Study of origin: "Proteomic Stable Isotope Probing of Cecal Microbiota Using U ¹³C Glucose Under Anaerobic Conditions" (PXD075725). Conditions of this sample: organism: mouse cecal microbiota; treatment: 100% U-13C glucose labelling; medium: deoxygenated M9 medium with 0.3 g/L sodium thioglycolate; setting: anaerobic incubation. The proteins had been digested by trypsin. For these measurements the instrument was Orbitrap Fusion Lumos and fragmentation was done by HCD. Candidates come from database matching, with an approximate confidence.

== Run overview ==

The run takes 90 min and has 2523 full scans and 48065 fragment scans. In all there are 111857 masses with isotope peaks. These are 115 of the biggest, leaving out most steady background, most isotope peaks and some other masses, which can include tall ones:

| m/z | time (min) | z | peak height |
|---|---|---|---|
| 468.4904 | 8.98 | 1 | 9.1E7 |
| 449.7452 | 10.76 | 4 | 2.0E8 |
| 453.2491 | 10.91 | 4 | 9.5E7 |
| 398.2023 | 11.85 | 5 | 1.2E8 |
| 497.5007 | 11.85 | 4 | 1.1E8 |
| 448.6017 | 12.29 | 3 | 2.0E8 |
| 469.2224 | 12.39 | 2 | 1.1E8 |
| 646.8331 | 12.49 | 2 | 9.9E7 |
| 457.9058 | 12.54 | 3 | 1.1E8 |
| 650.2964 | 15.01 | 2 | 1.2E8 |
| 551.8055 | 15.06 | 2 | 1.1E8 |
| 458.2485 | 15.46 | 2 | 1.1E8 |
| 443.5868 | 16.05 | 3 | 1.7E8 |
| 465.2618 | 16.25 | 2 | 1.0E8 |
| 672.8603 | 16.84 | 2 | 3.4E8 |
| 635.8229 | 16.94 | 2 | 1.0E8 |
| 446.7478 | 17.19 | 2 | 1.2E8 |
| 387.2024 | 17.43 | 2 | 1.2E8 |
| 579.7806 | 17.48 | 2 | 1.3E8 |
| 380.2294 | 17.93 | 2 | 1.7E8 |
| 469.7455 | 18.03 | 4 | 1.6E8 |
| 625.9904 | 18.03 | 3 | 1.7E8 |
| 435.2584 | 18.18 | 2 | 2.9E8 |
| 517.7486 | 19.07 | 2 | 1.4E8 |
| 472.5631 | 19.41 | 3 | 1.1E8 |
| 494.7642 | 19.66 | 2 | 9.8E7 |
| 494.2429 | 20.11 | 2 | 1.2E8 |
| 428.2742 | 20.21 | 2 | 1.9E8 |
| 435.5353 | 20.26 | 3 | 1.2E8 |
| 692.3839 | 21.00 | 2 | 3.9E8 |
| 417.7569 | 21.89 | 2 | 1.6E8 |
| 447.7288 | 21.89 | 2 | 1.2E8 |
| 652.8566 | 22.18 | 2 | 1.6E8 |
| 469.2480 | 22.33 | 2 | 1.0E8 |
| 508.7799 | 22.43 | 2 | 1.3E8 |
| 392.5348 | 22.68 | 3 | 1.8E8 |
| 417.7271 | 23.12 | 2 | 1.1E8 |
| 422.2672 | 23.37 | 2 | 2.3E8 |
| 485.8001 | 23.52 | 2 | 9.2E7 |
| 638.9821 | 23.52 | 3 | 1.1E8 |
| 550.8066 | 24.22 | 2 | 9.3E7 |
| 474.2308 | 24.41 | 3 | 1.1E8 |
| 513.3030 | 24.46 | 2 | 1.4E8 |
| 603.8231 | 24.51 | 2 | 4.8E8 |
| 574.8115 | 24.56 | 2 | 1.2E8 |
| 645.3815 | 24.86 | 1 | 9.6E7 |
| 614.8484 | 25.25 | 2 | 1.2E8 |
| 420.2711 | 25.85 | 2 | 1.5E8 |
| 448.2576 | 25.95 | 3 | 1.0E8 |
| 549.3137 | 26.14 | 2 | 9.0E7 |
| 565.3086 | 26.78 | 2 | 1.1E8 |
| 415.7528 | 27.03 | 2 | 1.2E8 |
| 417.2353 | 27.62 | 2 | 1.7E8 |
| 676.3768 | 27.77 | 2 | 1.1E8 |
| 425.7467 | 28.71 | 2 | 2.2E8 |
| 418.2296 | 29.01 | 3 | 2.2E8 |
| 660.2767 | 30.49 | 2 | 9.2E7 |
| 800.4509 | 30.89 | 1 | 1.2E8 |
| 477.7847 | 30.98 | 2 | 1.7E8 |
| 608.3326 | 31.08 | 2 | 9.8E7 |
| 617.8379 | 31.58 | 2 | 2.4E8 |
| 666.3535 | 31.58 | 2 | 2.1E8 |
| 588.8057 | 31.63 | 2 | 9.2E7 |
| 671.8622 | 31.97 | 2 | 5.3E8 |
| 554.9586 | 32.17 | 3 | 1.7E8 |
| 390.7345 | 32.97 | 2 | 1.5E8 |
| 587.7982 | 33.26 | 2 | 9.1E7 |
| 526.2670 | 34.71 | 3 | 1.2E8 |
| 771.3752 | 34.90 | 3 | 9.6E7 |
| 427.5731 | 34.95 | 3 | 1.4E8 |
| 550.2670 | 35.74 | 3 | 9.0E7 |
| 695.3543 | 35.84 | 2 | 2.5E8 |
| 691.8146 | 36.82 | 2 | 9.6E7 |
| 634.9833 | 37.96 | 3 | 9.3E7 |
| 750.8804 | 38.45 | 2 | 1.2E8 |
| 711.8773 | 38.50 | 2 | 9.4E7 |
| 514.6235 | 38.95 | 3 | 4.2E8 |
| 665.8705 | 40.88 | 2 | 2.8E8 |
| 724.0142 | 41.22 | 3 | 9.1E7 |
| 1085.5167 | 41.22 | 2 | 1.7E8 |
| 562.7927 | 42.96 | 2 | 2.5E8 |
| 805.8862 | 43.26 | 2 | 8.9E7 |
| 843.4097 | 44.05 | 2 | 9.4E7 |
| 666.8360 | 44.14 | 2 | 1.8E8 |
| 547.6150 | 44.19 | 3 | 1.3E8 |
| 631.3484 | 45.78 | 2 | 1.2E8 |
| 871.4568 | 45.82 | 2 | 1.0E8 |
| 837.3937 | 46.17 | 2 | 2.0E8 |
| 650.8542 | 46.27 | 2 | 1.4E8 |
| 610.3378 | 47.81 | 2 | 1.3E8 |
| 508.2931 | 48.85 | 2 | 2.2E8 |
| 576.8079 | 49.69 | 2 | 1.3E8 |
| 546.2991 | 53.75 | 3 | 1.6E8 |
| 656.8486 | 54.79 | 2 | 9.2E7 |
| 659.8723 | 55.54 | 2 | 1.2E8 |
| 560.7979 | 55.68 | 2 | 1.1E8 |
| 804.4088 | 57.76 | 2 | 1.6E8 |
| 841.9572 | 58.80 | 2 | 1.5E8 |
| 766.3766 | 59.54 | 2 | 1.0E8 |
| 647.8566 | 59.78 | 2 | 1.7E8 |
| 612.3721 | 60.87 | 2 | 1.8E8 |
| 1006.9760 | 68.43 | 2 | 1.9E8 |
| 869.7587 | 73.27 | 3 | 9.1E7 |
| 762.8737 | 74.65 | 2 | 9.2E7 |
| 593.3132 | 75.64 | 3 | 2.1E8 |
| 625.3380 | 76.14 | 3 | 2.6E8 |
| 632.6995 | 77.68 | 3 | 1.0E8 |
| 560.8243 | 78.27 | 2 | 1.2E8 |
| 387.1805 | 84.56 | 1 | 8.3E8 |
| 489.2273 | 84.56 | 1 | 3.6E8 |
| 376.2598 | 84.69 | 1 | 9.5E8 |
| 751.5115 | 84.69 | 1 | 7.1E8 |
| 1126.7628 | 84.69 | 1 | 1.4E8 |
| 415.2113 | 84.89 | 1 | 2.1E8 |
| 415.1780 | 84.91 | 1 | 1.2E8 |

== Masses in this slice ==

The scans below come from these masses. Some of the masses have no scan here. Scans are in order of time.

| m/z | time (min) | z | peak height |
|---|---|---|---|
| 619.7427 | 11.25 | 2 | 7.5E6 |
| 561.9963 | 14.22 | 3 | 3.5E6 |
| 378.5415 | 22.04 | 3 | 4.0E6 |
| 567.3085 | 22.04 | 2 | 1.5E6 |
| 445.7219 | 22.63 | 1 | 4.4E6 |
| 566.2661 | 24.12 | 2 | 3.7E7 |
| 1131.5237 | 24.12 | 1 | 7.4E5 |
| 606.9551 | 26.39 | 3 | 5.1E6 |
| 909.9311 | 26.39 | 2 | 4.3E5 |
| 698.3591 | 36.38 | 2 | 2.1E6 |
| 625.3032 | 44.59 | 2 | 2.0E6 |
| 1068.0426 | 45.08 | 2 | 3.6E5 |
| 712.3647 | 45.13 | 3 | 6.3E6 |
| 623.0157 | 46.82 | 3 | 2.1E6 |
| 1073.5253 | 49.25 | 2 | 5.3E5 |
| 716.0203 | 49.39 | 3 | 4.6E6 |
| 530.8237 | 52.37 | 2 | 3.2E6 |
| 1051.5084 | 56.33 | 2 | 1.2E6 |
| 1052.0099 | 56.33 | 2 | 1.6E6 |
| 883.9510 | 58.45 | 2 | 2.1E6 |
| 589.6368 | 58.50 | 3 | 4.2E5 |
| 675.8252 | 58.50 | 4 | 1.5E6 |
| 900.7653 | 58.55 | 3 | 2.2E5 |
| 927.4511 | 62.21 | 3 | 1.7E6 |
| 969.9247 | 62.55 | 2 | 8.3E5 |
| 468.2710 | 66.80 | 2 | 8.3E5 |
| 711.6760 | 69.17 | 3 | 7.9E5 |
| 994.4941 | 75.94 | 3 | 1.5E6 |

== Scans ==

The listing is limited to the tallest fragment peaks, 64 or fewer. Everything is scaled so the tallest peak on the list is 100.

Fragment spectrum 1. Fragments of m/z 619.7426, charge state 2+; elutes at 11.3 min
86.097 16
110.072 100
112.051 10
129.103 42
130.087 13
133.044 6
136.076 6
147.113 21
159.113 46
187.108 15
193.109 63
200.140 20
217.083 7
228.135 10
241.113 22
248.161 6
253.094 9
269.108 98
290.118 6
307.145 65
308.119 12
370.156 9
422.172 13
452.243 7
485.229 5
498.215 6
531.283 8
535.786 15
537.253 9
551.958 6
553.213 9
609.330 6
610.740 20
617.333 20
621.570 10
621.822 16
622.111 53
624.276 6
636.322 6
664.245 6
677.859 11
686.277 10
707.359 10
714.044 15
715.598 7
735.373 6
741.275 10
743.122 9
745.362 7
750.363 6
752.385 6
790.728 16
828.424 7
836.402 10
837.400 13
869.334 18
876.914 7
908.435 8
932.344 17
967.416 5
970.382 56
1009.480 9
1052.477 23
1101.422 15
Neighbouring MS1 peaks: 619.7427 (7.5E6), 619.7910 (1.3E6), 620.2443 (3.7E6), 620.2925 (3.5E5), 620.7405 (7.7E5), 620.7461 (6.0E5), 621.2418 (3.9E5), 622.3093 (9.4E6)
Best hit: HMTGAGMMDC[Carbamidomethyl]K, 99%
Peak labels: y1 (147.113); y2 (307.145); y3 (422.172); y4 (553.213); y6 (741.275); y8 (869.334); y9 (970.382); y10 (1101.422); b2 (269.108); b3 (370.156); b5 (498.215); b7 (686.277); b9 (932.344); y1-H2O (129.103); y1-NH3 (130.087); y2-NH3 (290.118); a2 (241.113); parent-H2O++ (610.740); Imm-H (110.072); Imm-C(cam) (133.044)

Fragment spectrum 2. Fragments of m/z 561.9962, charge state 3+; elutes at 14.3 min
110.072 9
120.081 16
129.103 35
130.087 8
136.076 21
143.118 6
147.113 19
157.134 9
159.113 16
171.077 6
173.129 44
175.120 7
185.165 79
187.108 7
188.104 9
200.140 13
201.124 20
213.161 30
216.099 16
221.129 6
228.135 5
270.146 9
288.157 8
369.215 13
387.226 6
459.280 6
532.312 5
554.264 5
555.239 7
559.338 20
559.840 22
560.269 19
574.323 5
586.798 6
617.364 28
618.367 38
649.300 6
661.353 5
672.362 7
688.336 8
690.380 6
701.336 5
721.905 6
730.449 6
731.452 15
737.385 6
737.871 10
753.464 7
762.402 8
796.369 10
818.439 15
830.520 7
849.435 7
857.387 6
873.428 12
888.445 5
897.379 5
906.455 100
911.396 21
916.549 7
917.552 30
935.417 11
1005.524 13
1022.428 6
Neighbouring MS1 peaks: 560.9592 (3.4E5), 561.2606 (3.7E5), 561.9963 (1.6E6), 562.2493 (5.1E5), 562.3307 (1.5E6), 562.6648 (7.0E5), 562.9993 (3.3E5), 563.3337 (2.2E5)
Best hit: KIVINQGLGAATQDKK, 90%
Peak labels: y1 (147.113); y6 (690.380); y8 (818.439); y14++ (721.905); b7 (753.464); y1-H2O (129.103); y1-NH3 (130.087); y3-NH3++ (187.108)

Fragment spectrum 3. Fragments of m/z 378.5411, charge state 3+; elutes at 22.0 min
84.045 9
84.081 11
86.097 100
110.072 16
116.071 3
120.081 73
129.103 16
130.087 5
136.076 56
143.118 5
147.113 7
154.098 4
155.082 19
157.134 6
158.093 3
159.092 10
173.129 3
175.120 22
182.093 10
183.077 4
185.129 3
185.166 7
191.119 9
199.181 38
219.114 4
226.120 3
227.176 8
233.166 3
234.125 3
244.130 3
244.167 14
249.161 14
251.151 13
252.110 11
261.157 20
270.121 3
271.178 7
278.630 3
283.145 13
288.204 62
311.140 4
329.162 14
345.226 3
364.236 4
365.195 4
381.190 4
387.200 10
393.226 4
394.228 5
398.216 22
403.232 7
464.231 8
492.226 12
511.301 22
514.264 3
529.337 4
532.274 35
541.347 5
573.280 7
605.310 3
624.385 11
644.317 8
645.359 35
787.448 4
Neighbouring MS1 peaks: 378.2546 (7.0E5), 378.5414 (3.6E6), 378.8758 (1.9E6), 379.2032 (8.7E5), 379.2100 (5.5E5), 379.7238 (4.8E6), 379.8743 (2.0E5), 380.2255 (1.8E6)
Best hit: QAFYILHNK, 99%
Peak labels: y1 (147.113); y2 (261.157); y3 (398.216); y4 (511.301); y5 (624.385); y6 (787.448); y6++ (394.228); y1-H2O (129.103); y1-NH3 (130.087); y2-NH3 (244.130); y3-NH3 (381.190); b2-H2O (182.093); b2-NH3 (183.077); b3-H2O (329.162); b4-H2O (492.226); b5-H2O (605.310); int(AF-CO) (191.119); int(IL-CO) (199.181); int(AF) (219.114); int(IL) (227.176); int(LH) (251.151); int(HN) (252.110); int(FY-CO) (283.145); int(FY) (311.140); int(ILH) (364.236); int(LHN) (365.195); Imm-Q-NH3 (84.045); Imm-K-NH3 (84.081); Imm-L/I (86.097); Imm-H (110.072); Imm-F (120.081); Imm-Y (136.076)

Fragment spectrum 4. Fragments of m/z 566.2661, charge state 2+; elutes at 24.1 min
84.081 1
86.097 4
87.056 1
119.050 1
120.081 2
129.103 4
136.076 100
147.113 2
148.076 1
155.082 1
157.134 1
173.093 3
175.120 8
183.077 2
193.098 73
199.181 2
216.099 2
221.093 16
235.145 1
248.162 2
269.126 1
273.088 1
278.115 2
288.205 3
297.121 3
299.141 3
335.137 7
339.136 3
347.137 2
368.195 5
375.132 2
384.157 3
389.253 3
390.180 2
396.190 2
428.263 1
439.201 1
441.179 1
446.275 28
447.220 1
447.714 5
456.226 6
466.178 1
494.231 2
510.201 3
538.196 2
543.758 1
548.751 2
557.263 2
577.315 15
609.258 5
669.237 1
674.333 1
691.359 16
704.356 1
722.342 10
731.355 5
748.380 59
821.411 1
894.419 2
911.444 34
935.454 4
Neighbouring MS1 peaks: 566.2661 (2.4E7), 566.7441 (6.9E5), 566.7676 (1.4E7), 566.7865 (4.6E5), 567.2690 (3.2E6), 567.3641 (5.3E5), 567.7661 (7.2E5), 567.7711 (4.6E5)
Best hit: GYYGNMGTIR, 99%
Peak labels: y1 (175.120); y2 (288.205); y3 (389.253); y4 (446.275); y5 (577.315); y6 (691.359); y7 (748.380); y8 (911.444); y8++ (456.226); b2 (221.093); b3 (384.157); b4 (441.179); y4-H2O (428.263); y6-NH3 (674.333); y7-NH3 (731.355); y8-NH3 (894.419); y8-H2O++ (447.220); y8-NH3++ (447.714); b5-NH3 (538.196); b6-NH3 (669.237); a2 (193.098); parent-H2O++ (557.263); int(YGN) (335.137); int(YGNM) (466.178); Imm-L/I (86.097); Imm-N (87.056); Imm-Y (136.076)

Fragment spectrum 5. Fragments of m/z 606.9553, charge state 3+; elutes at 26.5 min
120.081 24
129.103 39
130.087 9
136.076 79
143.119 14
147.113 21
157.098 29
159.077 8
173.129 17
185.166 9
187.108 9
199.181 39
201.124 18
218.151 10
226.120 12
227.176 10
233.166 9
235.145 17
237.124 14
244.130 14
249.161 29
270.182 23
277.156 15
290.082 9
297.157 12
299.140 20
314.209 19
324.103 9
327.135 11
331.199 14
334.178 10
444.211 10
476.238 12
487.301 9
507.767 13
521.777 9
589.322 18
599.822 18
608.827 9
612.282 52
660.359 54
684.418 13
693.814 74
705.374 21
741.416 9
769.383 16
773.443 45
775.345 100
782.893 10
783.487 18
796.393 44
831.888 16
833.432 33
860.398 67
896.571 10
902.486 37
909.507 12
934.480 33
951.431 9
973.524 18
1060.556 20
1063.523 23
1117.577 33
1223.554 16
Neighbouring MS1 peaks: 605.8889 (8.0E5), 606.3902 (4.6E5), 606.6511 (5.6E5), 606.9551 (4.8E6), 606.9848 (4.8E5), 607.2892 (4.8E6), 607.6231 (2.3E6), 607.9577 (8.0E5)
Best hit: VGIYYC[Carbamidomethyl]ETGASMRPSK, 99%
Peak labels: y1 (147.113); y3 (331.199); y4 (487.301); y6 (705.374); y8 (833.432); y9 (934.480); y10 (1063.523); y11 (1223.554); y11++ (612.282); y12++ (693.814); y13++ (775.345); y14++ (831.888); y15++ (860.398); b2 (157.098); b3 (270.182); y1-NH3 (130.087); a2 (129.103); int(TG) (159.077); int(IY-CO) (249.161); int(IY) (277.156); int(C[Carbamidomethyl]E) (290.082); int(YY-CO) (299.140); int(YC[Carbamidomethyl]) (324.103); int(YY) (327.135); int(GIY) (334.178); Imm-Y (136.076)

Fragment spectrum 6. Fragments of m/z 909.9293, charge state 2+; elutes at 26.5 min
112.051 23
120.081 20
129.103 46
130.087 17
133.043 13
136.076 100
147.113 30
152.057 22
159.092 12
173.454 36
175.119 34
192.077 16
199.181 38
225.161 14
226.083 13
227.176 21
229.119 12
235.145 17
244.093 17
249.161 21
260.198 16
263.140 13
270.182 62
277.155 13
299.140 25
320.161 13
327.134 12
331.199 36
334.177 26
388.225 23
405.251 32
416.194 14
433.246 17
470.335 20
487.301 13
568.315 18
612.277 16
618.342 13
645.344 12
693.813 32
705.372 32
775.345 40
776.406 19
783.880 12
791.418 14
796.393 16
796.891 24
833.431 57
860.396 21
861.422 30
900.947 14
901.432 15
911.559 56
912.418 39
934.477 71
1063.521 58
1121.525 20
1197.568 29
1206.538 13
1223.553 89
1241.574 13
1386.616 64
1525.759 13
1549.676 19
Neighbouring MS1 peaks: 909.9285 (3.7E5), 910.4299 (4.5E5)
Same neutral mass as scan 5, at another charge and at about the same time. Shared peaks include scan 5's y8, y9, y10, y11, y11++, y12++, y13++ and y15++.
Best hit: VGIYYC[Carbamidomethyl]ETGASMRPSK, 99%
Peak labels: y1 (147.113); y3 (331.199); y4 (487.301); y5 (618.342); y6 (705.372); y7 (776.406); y8 (833.431); y9 (934.477); y10 (1063.521); y11 (1223.553); y11++ (612.277); y12 (1386.616); y12++ (693.813); y13 (1549.676); y13++ (775.345); y15++ (860.396); b3 (270.182); b4 (433.246); y1-NH3 (130.087); y11-NH3 (1206.538); a2 (129.103); a4 (405.251); int(IY-CO) (249.161); int(IY) (277.155); int(YY-CO) (299.140); int(YY) (327.134); int(GIY) (334.177); Imm-C(cam) (133.043); Imm-Y (136.076)

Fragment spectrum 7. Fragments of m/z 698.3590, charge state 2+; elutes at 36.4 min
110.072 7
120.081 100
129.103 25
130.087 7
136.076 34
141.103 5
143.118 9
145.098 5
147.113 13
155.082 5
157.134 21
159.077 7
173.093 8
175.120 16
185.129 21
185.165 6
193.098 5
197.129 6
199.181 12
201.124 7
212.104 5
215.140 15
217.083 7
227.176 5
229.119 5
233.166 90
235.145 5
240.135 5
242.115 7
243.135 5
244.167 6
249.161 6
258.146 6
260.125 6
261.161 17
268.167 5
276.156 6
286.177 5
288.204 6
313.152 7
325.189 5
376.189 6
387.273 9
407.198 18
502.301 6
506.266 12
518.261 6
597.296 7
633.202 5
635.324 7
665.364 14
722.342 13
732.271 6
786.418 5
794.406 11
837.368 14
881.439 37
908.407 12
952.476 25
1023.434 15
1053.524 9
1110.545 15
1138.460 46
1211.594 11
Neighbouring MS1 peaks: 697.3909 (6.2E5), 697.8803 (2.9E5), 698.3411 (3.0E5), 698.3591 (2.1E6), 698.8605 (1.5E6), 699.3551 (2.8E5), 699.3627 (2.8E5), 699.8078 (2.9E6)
Best hit: LATGTASEYDVLR, 99%
Peak labels: y1 (175.120); y2 (288.204); y3 (387.273); y4 (502.301); y5 (665.364); y6 (794.406); y7 (881.439); y8 (952.476); y9 (1053.524); y10 (1110.545); y11 (1211.594); b2 (185.129); b3 (286.177); y9-H2O++ (518.261); y11-H2O++ (597.296); b3-H2O (268.167); b4-H2O (325.189); a2 (157.134); int(TGT-H2O) (242.115); int(TGT) (260.125); Imm-Y (136.076)

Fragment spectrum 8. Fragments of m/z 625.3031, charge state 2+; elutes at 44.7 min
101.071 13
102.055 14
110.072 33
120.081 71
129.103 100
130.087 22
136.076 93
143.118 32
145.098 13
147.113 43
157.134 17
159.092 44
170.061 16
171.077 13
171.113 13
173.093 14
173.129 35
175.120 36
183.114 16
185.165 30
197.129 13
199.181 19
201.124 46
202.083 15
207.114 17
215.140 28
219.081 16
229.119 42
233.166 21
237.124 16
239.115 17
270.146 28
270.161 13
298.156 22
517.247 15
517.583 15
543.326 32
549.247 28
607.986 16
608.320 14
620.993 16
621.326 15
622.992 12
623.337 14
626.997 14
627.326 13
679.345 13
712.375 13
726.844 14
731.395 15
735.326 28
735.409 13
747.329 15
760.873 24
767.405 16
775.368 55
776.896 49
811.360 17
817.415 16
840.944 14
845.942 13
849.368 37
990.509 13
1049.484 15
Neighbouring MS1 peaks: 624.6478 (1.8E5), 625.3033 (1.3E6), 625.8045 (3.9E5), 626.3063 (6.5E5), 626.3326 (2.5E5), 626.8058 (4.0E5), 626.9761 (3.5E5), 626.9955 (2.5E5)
Best hit: LSSLNWDMAGR, 99%
Peak labels: y1 (175.120); y5 (549.247); y6 (735.326); y7 (849.368); y9 (1049.484); b2 (201.124); b2-H2O (183.114); b3-H2O (270.146); a2 (173.129); Imm-W (159.092)

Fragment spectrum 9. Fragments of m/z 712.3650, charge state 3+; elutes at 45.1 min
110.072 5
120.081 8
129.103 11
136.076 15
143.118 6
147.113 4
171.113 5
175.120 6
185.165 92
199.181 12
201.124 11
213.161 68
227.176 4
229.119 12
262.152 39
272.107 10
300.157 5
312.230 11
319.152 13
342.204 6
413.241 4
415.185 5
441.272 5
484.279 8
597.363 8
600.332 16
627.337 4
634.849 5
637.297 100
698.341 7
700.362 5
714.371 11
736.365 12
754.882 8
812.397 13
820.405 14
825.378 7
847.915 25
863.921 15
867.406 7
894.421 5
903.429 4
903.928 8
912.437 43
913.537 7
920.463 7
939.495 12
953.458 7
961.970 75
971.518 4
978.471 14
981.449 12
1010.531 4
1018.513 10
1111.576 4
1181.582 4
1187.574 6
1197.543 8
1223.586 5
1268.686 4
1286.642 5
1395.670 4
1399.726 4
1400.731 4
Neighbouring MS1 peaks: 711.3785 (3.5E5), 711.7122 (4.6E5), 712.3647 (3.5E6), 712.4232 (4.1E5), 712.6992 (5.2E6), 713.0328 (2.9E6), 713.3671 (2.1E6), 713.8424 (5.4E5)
Best hit: VLVEADITANKNMVPYDSR, 99%
Peak labels: y1 (175.120); y2 (262.152); y5 (637.297); y5++ (319.152); y6 (736.365); y7 (867.406); y8 (981.449); y10 (1223.586); y12 (1395.670); y12++ (698.341); y13++ (754.882); y14++ (812.397); y15++ (847.915); y16++ (912.437); y17++ (961.970); y18++ (1018.513); b2 (213.161); b3 (312.230); b4 (441.272); b6 (627.337); b12 (1268.686); b12++ (634.849); b13 (1399.726); b13++ (700.362); y16-H2O++ (903.429); y16-NH3++ (903.928); y17-NH3++ (953.458); a2 (185.165); int(VE-CO) (201.124); int(VE) (229.119); int(VEA) (300.157); int(LVE) (342.204); int(LVEA) (413.241); int(VEAD) (415.185); Imm-Y (136.076); b13 M+1 (1400.731)

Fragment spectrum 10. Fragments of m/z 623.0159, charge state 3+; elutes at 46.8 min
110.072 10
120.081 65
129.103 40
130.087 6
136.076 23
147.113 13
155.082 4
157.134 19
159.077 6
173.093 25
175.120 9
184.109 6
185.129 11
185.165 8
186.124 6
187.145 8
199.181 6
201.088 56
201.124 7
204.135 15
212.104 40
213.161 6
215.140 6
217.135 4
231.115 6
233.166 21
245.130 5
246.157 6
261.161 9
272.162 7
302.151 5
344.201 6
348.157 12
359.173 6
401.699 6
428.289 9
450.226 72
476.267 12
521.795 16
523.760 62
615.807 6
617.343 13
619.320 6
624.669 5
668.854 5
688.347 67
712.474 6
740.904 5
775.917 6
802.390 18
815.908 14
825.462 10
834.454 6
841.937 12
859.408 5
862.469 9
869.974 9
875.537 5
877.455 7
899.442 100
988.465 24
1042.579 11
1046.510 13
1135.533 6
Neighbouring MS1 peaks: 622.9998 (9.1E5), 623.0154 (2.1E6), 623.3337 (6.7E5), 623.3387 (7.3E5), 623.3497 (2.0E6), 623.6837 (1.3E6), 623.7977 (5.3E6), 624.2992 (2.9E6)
Best hit: KAEVFLHPEEVSLAIGK, 90%
Peak labels: y1 (147.113); y2 (204.135); y10 (1042.579); y10++ (521.795); y15++ (834.454); y16++ (869.974); b7 (825.462); b14++ (775.917); y1-H2O (129.103); y1-NH3 (130.087); y2-H2O (186.124); parent-NH3+++ (617.343); Imm-H (110.072); Imm-F (120.081)
Probable second peptide in the scan: AEFPNPDGMLR, 2+, precursor 623.80. Ions: y1 (175.120); b2 (201.088); b3 (348.157); y4 (476.267); y6 (688.347); y7 (802.390); y8 (899.442); y9 (1046.510)

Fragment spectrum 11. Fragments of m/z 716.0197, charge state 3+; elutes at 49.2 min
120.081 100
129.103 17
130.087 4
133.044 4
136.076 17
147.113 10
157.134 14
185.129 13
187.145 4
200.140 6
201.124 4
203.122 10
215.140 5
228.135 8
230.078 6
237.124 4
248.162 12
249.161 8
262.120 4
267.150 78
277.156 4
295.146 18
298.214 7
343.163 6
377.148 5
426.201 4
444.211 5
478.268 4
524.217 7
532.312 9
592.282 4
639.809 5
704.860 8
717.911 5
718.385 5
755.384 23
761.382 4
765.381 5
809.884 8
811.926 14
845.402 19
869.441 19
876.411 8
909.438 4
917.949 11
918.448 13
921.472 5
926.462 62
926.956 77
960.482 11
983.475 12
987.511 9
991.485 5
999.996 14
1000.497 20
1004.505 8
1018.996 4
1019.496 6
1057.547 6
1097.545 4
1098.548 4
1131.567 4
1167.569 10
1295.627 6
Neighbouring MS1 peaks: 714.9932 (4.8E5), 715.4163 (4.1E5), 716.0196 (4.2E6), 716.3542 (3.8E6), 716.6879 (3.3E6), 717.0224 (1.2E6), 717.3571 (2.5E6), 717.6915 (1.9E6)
Best hit: FFNDITLQYKDNDGNITK, 99%
Peak labels: y1 (147.113); y2 (248.162); y5 (532.312); y7 (761.382); y8 (876.411); y9 (1004.505); y10 (1167.569); y11 (1295.627); y12++ (704.860); y13++ (755.384); y14++ (811.926); y15++ (869.441); y16++ (926.462); y17++ (999.996); b2 (295.146); b4 (524.217); y1-H2O (129.103); y1-NH3 (130.087); y11-NH3++ (639.809); y16-NH3++ (917.949); a2 (267.150); int(IT-CO) (187.145); int(NI-CO) (200.140); int(IT) (215.140); int(NI) (228.135); int(ND) (230.078); int(FN) (262.120); int(NDI) (343.163); int(FND) (377.148); int(NDIT) (444.211); Imm-F (120.081); Imm-Y (136.076); y16-NH3++ M+1 (918.448); y16++ M+1 (926.956); y17++ M+1 (1000.497)

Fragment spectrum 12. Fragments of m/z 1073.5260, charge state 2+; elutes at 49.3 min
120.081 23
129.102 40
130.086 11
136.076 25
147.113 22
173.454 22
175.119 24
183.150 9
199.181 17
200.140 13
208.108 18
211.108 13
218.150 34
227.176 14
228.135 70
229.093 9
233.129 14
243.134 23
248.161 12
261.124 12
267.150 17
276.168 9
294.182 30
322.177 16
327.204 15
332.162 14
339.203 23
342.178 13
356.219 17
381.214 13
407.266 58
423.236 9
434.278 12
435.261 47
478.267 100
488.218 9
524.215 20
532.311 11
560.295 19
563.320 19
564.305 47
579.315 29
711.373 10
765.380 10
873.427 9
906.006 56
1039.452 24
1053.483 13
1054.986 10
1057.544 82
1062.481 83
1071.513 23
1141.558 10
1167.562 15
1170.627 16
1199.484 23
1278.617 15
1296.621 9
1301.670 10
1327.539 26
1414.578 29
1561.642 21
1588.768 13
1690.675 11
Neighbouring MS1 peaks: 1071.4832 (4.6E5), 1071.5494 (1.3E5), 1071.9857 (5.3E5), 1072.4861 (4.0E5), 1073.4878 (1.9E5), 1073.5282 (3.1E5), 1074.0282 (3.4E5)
Same neutral mass as scan 11, at another charge and at about the same time. Recurring here: scan 11's b4, y1, y2, y5 and y10.
Best hit: FFNDITLQYKDNDGNITK, 90%
Peak labels: y1 (147.113); y2 (248.161); y5 (532.311); y10 (1167.562); b4 (524.215); y1-H2O (129.102); y1-NH3 (130.086); a2 (267.150); Imm-F (120.081); Imm-Y (136.076)

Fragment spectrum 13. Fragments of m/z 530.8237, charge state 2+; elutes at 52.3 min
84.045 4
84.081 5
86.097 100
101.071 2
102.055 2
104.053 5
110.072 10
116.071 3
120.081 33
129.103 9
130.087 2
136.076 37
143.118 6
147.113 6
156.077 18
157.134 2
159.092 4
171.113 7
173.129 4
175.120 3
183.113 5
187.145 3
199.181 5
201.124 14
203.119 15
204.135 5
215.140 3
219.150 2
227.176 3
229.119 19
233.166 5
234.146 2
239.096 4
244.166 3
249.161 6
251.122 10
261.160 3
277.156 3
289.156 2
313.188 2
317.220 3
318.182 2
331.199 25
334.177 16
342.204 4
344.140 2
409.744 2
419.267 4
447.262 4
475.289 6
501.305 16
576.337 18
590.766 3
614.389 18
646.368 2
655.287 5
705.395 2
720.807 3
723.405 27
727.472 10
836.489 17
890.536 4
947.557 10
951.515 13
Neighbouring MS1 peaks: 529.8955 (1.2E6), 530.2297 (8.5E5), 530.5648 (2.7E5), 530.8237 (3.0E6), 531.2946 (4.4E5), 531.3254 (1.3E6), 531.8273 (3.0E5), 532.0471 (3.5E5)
Best hit: IGYLLGLPSK, 99%
Peak labels: y1 (147.113); y2 (234.146); y3 (331.199); y5 (501.305); y6 (614.389); y7 (727.472); y8 (890.536); y9 (947.557); b2 (171.113); b3 (334.177); b4 (447.262); y1-H2O (129.103); y1-NH3 (130.087); y3-H2O (313.188); a2 (143.118); a4 (419.267); int(LL-CO) (199.181); int(LL) (227.176); int(YL-CO) (249.161); int(YL) (277.156); Imm-K-NH3 (84.081); Imm-L/I (86.097); Imm-Y (136.076)

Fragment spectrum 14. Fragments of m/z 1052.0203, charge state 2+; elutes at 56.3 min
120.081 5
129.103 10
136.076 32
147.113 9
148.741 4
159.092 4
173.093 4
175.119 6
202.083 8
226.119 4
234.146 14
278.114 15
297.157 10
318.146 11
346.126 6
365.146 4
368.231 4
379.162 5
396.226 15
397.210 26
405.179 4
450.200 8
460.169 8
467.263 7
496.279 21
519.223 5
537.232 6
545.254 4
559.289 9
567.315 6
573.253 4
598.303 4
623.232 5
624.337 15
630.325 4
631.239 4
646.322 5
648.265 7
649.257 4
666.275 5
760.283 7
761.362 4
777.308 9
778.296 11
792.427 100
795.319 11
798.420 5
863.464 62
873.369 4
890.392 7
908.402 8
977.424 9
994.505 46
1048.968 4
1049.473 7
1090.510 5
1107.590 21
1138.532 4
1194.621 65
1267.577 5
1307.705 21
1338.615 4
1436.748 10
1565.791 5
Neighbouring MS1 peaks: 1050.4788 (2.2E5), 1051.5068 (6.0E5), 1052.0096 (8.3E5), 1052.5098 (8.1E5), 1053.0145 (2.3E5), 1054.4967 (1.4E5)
Best hit: ATYNSEEISLMAPAGAVYSK isolated at M+1, 90%
Peak labels: y1 (147.113); y2 (234.146); y3 (397.210); y4 (496.279); y5 (567.315); y6 (624.337); y8 (792.427); y9 (863.464); y10 (994.505); y11 (1107.590); y12 (1194.621); y13 (1307.705); y14 (1436.748); y15 (1565.791); b2 (173.093); b4 (450.200); b5 (537.232); b6 (666.275); b7 (795.319); b8 (908.402); y1-H2O (129.103); b3-H2O (318.146); b5-H2O (519.223); b6-H2O (648.265); b7-H2O (777.308); b7-NH3 (778.296); b8-H2O (890.392); b9-H2O (977.424); b10-H2O (1090.510); int(NS) (202.083); int(PAG) (226.119); int(YN) (278.114); int(APAG) (297.157); int(SEE) (346.126); int(YNS) (365.146); int(TYN) (379.162); int(PAGAV) (396.226); int(NSEE) (460.169); int(PAGAVY) (559.289); Imm-Y (136.076)

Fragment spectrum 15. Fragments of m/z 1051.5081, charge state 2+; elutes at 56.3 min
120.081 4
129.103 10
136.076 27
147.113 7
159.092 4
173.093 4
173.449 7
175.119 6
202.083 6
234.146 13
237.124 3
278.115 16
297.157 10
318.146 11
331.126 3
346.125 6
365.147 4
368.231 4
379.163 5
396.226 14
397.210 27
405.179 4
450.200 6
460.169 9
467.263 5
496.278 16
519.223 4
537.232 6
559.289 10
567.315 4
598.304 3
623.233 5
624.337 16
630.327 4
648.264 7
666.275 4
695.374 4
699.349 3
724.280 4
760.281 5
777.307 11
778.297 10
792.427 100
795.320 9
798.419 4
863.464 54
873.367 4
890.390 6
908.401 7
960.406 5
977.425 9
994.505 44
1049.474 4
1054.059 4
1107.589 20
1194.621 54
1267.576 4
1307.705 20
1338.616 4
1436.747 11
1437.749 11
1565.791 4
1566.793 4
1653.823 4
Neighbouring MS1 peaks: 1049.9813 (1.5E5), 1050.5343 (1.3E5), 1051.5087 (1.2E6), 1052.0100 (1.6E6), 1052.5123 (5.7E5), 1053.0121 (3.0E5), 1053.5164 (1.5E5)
Best hit: ATYNSEEISLMAPAGAVYSK, 99%
Peak labels: y1 (147.113); y2 (234.146); y3 (397.210); y4 (496.278); y5 (567.315); y6 (624.337); y7 (695.374); y8 (792.427); y9 (863.464); y10 (994.505); y11 (1107.589); y12 (1194.621); y13 (1307.705); y14 (1436.747); y15 (1565.791); b2 (173.093); b4 (450.200); b5 (537.232); b6 (666.275); b7 (795.320); b8 (908.401); y1-H2O (129.103); b3-H2O (318.146); b5-H2O (519.223); b6-H2O (648.264); b7-H2O (777.307); b7-NH3 (778.297); b8-H2O (890.390); b9-H2O (977.425); int(NS) (202.083); int(YN) (278.115); int(APAG) (297.157); int(NSE) (331.126); int(SEE) (346.125); int(YNS) (365.147); int(TYN) (379.163); int(PAGAV) (396.226); int(NSEE) (460.169); int(PAGAVY) (559.289); Imm-Y (136.076); y14 M+1 (1437.749); y15 M+1 (1566.793)

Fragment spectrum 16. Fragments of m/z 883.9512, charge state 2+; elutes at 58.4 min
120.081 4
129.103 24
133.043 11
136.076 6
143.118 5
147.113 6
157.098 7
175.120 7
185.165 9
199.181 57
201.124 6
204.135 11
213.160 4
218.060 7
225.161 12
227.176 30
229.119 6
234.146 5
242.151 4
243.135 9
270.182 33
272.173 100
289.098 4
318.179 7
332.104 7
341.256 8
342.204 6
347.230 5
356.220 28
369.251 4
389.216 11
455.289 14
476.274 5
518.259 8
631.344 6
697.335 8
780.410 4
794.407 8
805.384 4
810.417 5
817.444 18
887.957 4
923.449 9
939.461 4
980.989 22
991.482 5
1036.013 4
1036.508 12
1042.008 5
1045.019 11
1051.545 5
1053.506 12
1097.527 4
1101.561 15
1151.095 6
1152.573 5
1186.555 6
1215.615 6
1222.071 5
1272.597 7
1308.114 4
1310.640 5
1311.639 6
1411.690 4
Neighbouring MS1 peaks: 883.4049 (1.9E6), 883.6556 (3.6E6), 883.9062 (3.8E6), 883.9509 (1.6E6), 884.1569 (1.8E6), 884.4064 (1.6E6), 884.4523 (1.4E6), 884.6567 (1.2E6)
Best hit: IIETGTVNEIFYDPR, 99%
Peak labels: y1 (175.120); y2 (272.173); y5 (697.335); y6 (810.417); y7 (939.461); y8 (1053.506); y9 (1152.573); y11 (1310.640); y12 (1411.690); b2 (227.176); b3 (356.220); a2 (199.181); int(TV) (201.124); int(IE) (243.135); Imm-F (120.081); Imm-Y (136.076); y11 M+1 (1311.639)

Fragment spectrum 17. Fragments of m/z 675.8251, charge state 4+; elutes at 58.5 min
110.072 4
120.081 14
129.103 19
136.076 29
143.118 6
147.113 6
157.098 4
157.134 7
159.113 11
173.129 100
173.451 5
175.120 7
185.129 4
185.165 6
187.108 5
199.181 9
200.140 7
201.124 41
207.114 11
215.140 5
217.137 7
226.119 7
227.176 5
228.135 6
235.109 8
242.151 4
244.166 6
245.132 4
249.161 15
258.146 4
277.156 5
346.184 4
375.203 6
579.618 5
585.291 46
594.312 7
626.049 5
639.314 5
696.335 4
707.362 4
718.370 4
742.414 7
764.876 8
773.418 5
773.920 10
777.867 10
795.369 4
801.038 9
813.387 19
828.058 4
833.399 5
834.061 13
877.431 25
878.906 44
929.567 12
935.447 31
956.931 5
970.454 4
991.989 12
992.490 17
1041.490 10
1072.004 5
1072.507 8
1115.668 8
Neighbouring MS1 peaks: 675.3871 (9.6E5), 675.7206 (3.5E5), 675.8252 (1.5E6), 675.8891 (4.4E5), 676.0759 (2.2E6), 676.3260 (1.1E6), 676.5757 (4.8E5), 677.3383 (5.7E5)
Best hit: TVVGSNC[Carbamidomethyl]LIMAYNHVAHDC[Carbamidomethyl]VIGNR, 99%
Peak labels: y1 (175.120); y3 (346.184); y6 (718.370); y7 (833.399); y8 (970.454); y9 (1041.490); y11++ (639.314); y12++ (696.335); y13++ (777.867); y14++ (813.387); y15++ (878.906); y16++ (935.447); y17++ (991.989); y18++ (1072.004); y21+++ (801.038); y22+++ (834.061); b2 (201.124); a2 (173.129); int(VG-CO) (129.103); int(VG) (157.098); int(LI-CO) (199.181); int(AY-CO) (207.114); int(IM-CO) (217.137); int(LI) (227.176); int(AY) (235.109); int(IM) (245.132); Imm-H (110.072); Imm-Y (136.076); y17++ M+1 (992.490); y18++ M+1 (1072.507)

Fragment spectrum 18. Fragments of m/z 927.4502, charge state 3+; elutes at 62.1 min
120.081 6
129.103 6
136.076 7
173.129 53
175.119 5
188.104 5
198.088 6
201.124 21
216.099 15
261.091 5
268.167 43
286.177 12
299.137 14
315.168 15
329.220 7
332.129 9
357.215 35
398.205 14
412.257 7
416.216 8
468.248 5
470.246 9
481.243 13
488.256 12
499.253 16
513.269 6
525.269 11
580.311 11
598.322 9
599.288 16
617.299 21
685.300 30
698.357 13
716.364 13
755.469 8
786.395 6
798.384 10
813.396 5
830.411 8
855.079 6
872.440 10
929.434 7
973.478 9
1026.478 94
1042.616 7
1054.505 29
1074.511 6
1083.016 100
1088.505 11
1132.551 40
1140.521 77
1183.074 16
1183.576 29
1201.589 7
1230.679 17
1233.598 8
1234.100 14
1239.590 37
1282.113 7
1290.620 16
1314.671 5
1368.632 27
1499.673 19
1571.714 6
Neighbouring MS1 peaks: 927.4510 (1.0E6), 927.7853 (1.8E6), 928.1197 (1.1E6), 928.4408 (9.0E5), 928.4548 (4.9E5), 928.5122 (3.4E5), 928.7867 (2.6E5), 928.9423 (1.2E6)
Best hit: TVNTTVGPEQEYFLIDKEYYSQR, 99%
Peak labels: y1 (175.119); y7 (973.478); y8 (1088.505); y9 (1201.589); y10 (1314.671); y16++ (1054.505); y17++ (1083.016); y18++ (1132.551); y19++ (1183.074); y20++ (1233.598); y21++ (1290.620); b2 (201.124); b3 (315.168); b4 (416.216); b21++ (1239.590); y9-H2O (1183.576); y17-NH3++ (1074.511); y21-NH3++ (1282.113); b4-H2O (398.205); b5-H2O (499.253); b6-H2O (598.322); a2 (173.129); int(NT-CO) (188.104); int(NT-H2O) (198.088); int(NT) (216.099); Imm-F (120.081); Imm-Y (136.076); y20++ M+1 (1234.100)
Probable second peptide in the scan: ATLAMEVNPMIC[Carbamidomethyl]GSSFK, 2+, precursor 928.44. Ions: b3 (286.177); b4 (357.215); y4 (468.248); b5 (488.256); y5 (525.269); b6 (617.299); y6 (685.300); b7 (716.364); y7 (798.384); b8 (830.411); y9 (1026.478); y10 (1140.521); y12 (1368.632); y13 (1499.673)

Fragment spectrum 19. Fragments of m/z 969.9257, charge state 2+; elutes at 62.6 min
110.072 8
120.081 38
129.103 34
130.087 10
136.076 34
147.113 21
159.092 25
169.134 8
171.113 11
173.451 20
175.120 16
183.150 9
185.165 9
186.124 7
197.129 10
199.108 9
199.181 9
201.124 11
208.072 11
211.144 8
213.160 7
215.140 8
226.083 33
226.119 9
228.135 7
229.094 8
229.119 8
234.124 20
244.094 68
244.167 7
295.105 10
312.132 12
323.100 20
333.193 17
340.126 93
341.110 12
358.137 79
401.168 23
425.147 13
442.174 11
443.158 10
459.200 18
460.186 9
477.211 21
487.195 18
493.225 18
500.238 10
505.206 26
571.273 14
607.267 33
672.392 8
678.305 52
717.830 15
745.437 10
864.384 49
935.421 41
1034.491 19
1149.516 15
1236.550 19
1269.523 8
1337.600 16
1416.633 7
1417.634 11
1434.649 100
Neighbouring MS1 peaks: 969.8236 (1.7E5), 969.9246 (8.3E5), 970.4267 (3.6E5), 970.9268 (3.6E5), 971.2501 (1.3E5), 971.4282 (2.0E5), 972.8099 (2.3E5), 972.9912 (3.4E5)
Best hit: ENNFPTSDVAWANC[Carbamidomethyl]WK, 99%
Peak labels: y1 (147.113); y2 (333.193); y3 (493.225); y4 (607.267); y5 (678.305); y6 (864.384); y7 (935.421); y8 (1034.491); y9 (1149.516); y10 (1236.550); y11 (1337.600); y12 (1434.649); y12++ (717.830); b2 (244.094); b3 (358.137); b4 (505.206); y1-H2O (129.103); y1-NH3 (130.087); y12-H2O (1416.633); y12-NH3 (1417.634); b2-H2O (226.083); b3-H2O (340.126); b3-NH3 (341.110); b4-H2O (487.195); a4 (477.211); int(VA) (171.113); int(PT) (199.108); int(NN) (229.094); int(PTSD) (401.168); int(PTSDV) (500.238); int(PTSDVA) (571.273); Imm-F (120.081); Imm-W (159.092)

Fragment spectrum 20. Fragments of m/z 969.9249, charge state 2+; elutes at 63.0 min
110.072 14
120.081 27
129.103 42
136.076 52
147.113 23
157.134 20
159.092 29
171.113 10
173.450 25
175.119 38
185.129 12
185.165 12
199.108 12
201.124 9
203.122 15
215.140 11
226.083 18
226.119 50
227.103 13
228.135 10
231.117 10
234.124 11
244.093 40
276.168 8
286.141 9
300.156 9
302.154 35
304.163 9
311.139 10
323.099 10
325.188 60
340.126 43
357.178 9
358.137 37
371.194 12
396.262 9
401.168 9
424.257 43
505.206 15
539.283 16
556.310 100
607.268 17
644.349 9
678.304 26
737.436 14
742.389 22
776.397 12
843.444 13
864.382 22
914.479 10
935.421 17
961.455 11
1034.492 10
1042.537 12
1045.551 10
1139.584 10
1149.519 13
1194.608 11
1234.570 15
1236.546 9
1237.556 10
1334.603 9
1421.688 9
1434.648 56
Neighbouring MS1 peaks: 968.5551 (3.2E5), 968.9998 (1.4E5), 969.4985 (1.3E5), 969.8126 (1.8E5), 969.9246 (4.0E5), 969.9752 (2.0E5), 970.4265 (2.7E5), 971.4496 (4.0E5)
Same precursor as scan 19 and at about the same time. Shared peaks include scan 19's y4, y5, y6, y7, y8, y9, y10 and y12.
Best hit: ENNFPTSDVAWANC[Carbamidomethyl]WK, 99%
Peak labels: y1 (147.113); y4 (607.268); y5 (678.304); y6 (864.382); y7 (935.421); y8 (1034.492); y9 (1149.519); y10 (1236.546); y12 (1434.648); b2 (244.093); b3 (358.137); b4 (505.206); y1-H2O (129.103); b2-H2O (226.083); b3-H2O (340.126); int(PTS) (286.141); int(PTSD) (401.168); Imm-F (120.081); Imm-W (159.092); y10 M+1 (1237.556)

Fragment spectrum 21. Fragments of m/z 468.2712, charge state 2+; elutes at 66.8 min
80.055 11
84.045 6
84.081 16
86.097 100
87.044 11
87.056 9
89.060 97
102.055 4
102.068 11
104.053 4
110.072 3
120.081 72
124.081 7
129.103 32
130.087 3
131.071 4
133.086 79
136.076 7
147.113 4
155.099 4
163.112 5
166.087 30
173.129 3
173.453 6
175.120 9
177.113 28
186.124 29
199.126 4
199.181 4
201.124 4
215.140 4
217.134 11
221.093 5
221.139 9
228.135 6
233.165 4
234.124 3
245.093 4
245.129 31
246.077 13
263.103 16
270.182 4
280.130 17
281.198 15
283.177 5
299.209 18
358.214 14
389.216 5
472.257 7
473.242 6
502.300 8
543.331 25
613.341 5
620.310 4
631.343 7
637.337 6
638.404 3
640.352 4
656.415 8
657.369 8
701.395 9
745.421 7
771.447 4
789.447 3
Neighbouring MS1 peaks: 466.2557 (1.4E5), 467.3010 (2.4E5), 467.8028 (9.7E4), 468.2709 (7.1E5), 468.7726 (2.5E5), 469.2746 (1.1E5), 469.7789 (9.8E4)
Best hit: GKIPFINF, 98%
Peak labels: y1 (166.087); y2 (280.130); y5 (637.337); b2 (186.124); b3 (299.209); b5 (543.331); b6 (656.415); y2-NH3 (263.103); y5-NH3 (620.310); b3-H2O (281.198); b6-H2O (638.404); int(IPF) (358.214); int(PFIN) (472.257); Imm-K-NH3 (84.081); Imm-L/I (86.097); Imm-N (87.056); Imm-F (120.081)

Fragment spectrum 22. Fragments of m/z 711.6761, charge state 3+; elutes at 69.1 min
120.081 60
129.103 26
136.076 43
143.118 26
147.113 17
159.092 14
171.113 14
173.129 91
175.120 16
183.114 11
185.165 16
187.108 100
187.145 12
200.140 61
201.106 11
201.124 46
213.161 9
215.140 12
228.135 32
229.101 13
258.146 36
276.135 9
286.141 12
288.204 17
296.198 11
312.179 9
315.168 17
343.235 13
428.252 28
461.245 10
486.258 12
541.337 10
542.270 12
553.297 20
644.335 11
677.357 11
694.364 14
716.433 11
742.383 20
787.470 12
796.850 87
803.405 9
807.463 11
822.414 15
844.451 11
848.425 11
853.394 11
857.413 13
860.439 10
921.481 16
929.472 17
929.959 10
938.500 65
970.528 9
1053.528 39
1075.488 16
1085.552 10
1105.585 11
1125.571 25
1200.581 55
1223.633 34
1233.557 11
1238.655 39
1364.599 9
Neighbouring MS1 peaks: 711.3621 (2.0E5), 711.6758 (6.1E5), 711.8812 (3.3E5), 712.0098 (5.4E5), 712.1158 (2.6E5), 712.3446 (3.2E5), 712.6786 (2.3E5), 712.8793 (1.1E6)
Best hit: ISLNIPMMSASMDTVTEHR, 99%
Peak labels: y1 (175.120); y2 (312.179); y4 (542.270); y6 (742.383); y7 (857.413); y9 (1075.488); y11 (1233.557); y12 (1364.599); y14++ (796.850); y15++ (853.394); b2 (201.124); b4 (428.252); b5 (541.337); b2-H2O (183.114); b3-H2O (296.198); a2 (173.129); int(SLN) (315.168)

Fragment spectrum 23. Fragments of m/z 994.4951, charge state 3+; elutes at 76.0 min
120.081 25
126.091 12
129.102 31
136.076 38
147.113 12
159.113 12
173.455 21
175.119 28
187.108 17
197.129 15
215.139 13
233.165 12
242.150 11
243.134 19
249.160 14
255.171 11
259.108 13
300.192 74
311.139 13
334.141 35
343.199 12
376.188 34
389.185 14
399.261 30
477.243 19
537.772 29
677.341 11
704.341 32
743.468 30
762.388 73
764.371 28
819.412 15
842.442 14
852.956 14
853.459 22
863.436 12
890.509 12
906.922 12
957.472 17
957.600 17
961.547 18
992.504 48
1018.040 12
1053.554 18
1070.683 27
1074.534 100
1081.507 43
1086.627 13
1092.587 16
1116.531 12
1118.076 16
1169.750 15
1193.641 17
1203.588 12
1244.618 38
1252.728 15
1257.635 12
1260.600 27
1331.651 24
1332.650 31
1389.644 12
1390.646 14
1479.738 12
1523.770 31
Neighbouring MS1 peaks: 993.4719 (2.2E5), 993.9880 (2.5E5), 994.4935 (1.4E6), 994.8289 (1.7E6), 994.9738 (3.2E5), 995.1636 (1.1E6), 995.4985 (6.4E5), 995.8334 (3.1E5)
Best hit: SVLVPSC[Carbamidomethyl]VPYTYLIEGEPNVSSTQWR, 99%
Peak labels: y1 (175.119); y5 (677.341); y6 (764.371); y7 (863.436); y9 (1074.534); y9++ (537.772); y11 (1260.600); y12 (1389.644); b2 (187.108); b3 (300.192); b4 (399.261); b8 (842.442); y23-H2O++ (1332.650); a2 (159.113); Imm-Y (136.076); y12 M+1 (1390.646)

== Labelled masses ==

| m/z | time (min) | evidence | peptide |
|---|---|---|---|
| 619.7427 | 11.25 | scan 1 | HMTGAGMMDC[Carbamidomethyl]K |
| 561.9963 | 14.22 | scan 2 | KIVINQGLGAATQDKK |
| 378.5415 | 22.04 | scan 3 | QAFYILHNK |
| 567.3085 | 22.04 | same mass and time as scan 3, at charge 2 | QAFYILHNK |
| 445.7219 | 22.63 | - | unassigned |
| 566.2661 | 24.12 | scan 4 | GYYGNMGTIR |
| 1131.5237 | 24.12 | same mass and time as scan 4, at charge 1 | GYYGNMGTIR |
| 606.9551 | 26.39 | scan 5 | VGIYYC[Carbamidomethyl]ETGASMRPSK |
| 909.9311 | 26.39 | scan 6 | VGIYYC[Carbamidomethyl]ETGASMRPSK |
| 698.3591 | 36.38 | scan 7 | LATGTASEYDVLR |
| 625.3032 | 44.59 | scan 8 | LSSLNWDMAGR |
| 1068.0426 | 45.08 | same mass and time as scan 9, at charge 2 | VLVEADITANKNMVPYDSR |
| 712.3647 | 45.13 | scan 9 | VLVEADITANKNMVPYDSR |
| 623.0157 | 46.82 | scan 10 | KAEVFLHPEEVSLAIGK |
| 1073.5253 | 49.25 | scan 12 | FFNDITLQYKDNDGNITK |
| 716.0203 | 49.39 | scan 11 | FFNDITLQYKDNDGNITK |
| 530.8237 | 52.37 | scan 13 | IGYLLGLPSK |
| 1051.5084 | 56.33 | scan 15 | ATYNSEEISLMAPAGAVYSK |
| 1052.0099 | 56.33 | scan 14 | ATYNSEEISLMAPAGAVYSK isolated at M+1 |
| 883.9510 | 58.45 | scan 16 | IIETGTVNEIFYDPR |
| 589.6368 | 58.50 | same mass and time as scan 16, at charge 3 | IIETGTVNEIFYDPR |
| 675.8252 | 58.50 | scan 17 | TVVGSNC[Carbamidomethyl]LIMAYNHVAHDC[Carbamidomethyl]VIGNR |
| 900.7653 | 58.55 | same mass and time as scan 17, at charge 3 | TVVGSNC[Carbamidomethyl]LIMAYNHVAHDC[Carbamidomethyl]VIGNR |
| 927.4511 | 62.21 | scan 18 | TVNTTVGPEQEYFLIDKEYYSQR |
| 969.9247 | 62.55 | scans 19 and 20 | ENNFPTSDVAWANC[Carbamidomethyl]WK |
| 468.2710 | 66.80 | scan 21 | GKIPFINF |
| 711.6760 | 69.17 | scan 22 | ISLNIPMMSASMDTVTEHR |
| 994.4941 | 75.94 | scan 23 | SVLVPSC[Carbamidomethyl]VPYTYLIEGEPNVSSTQWR |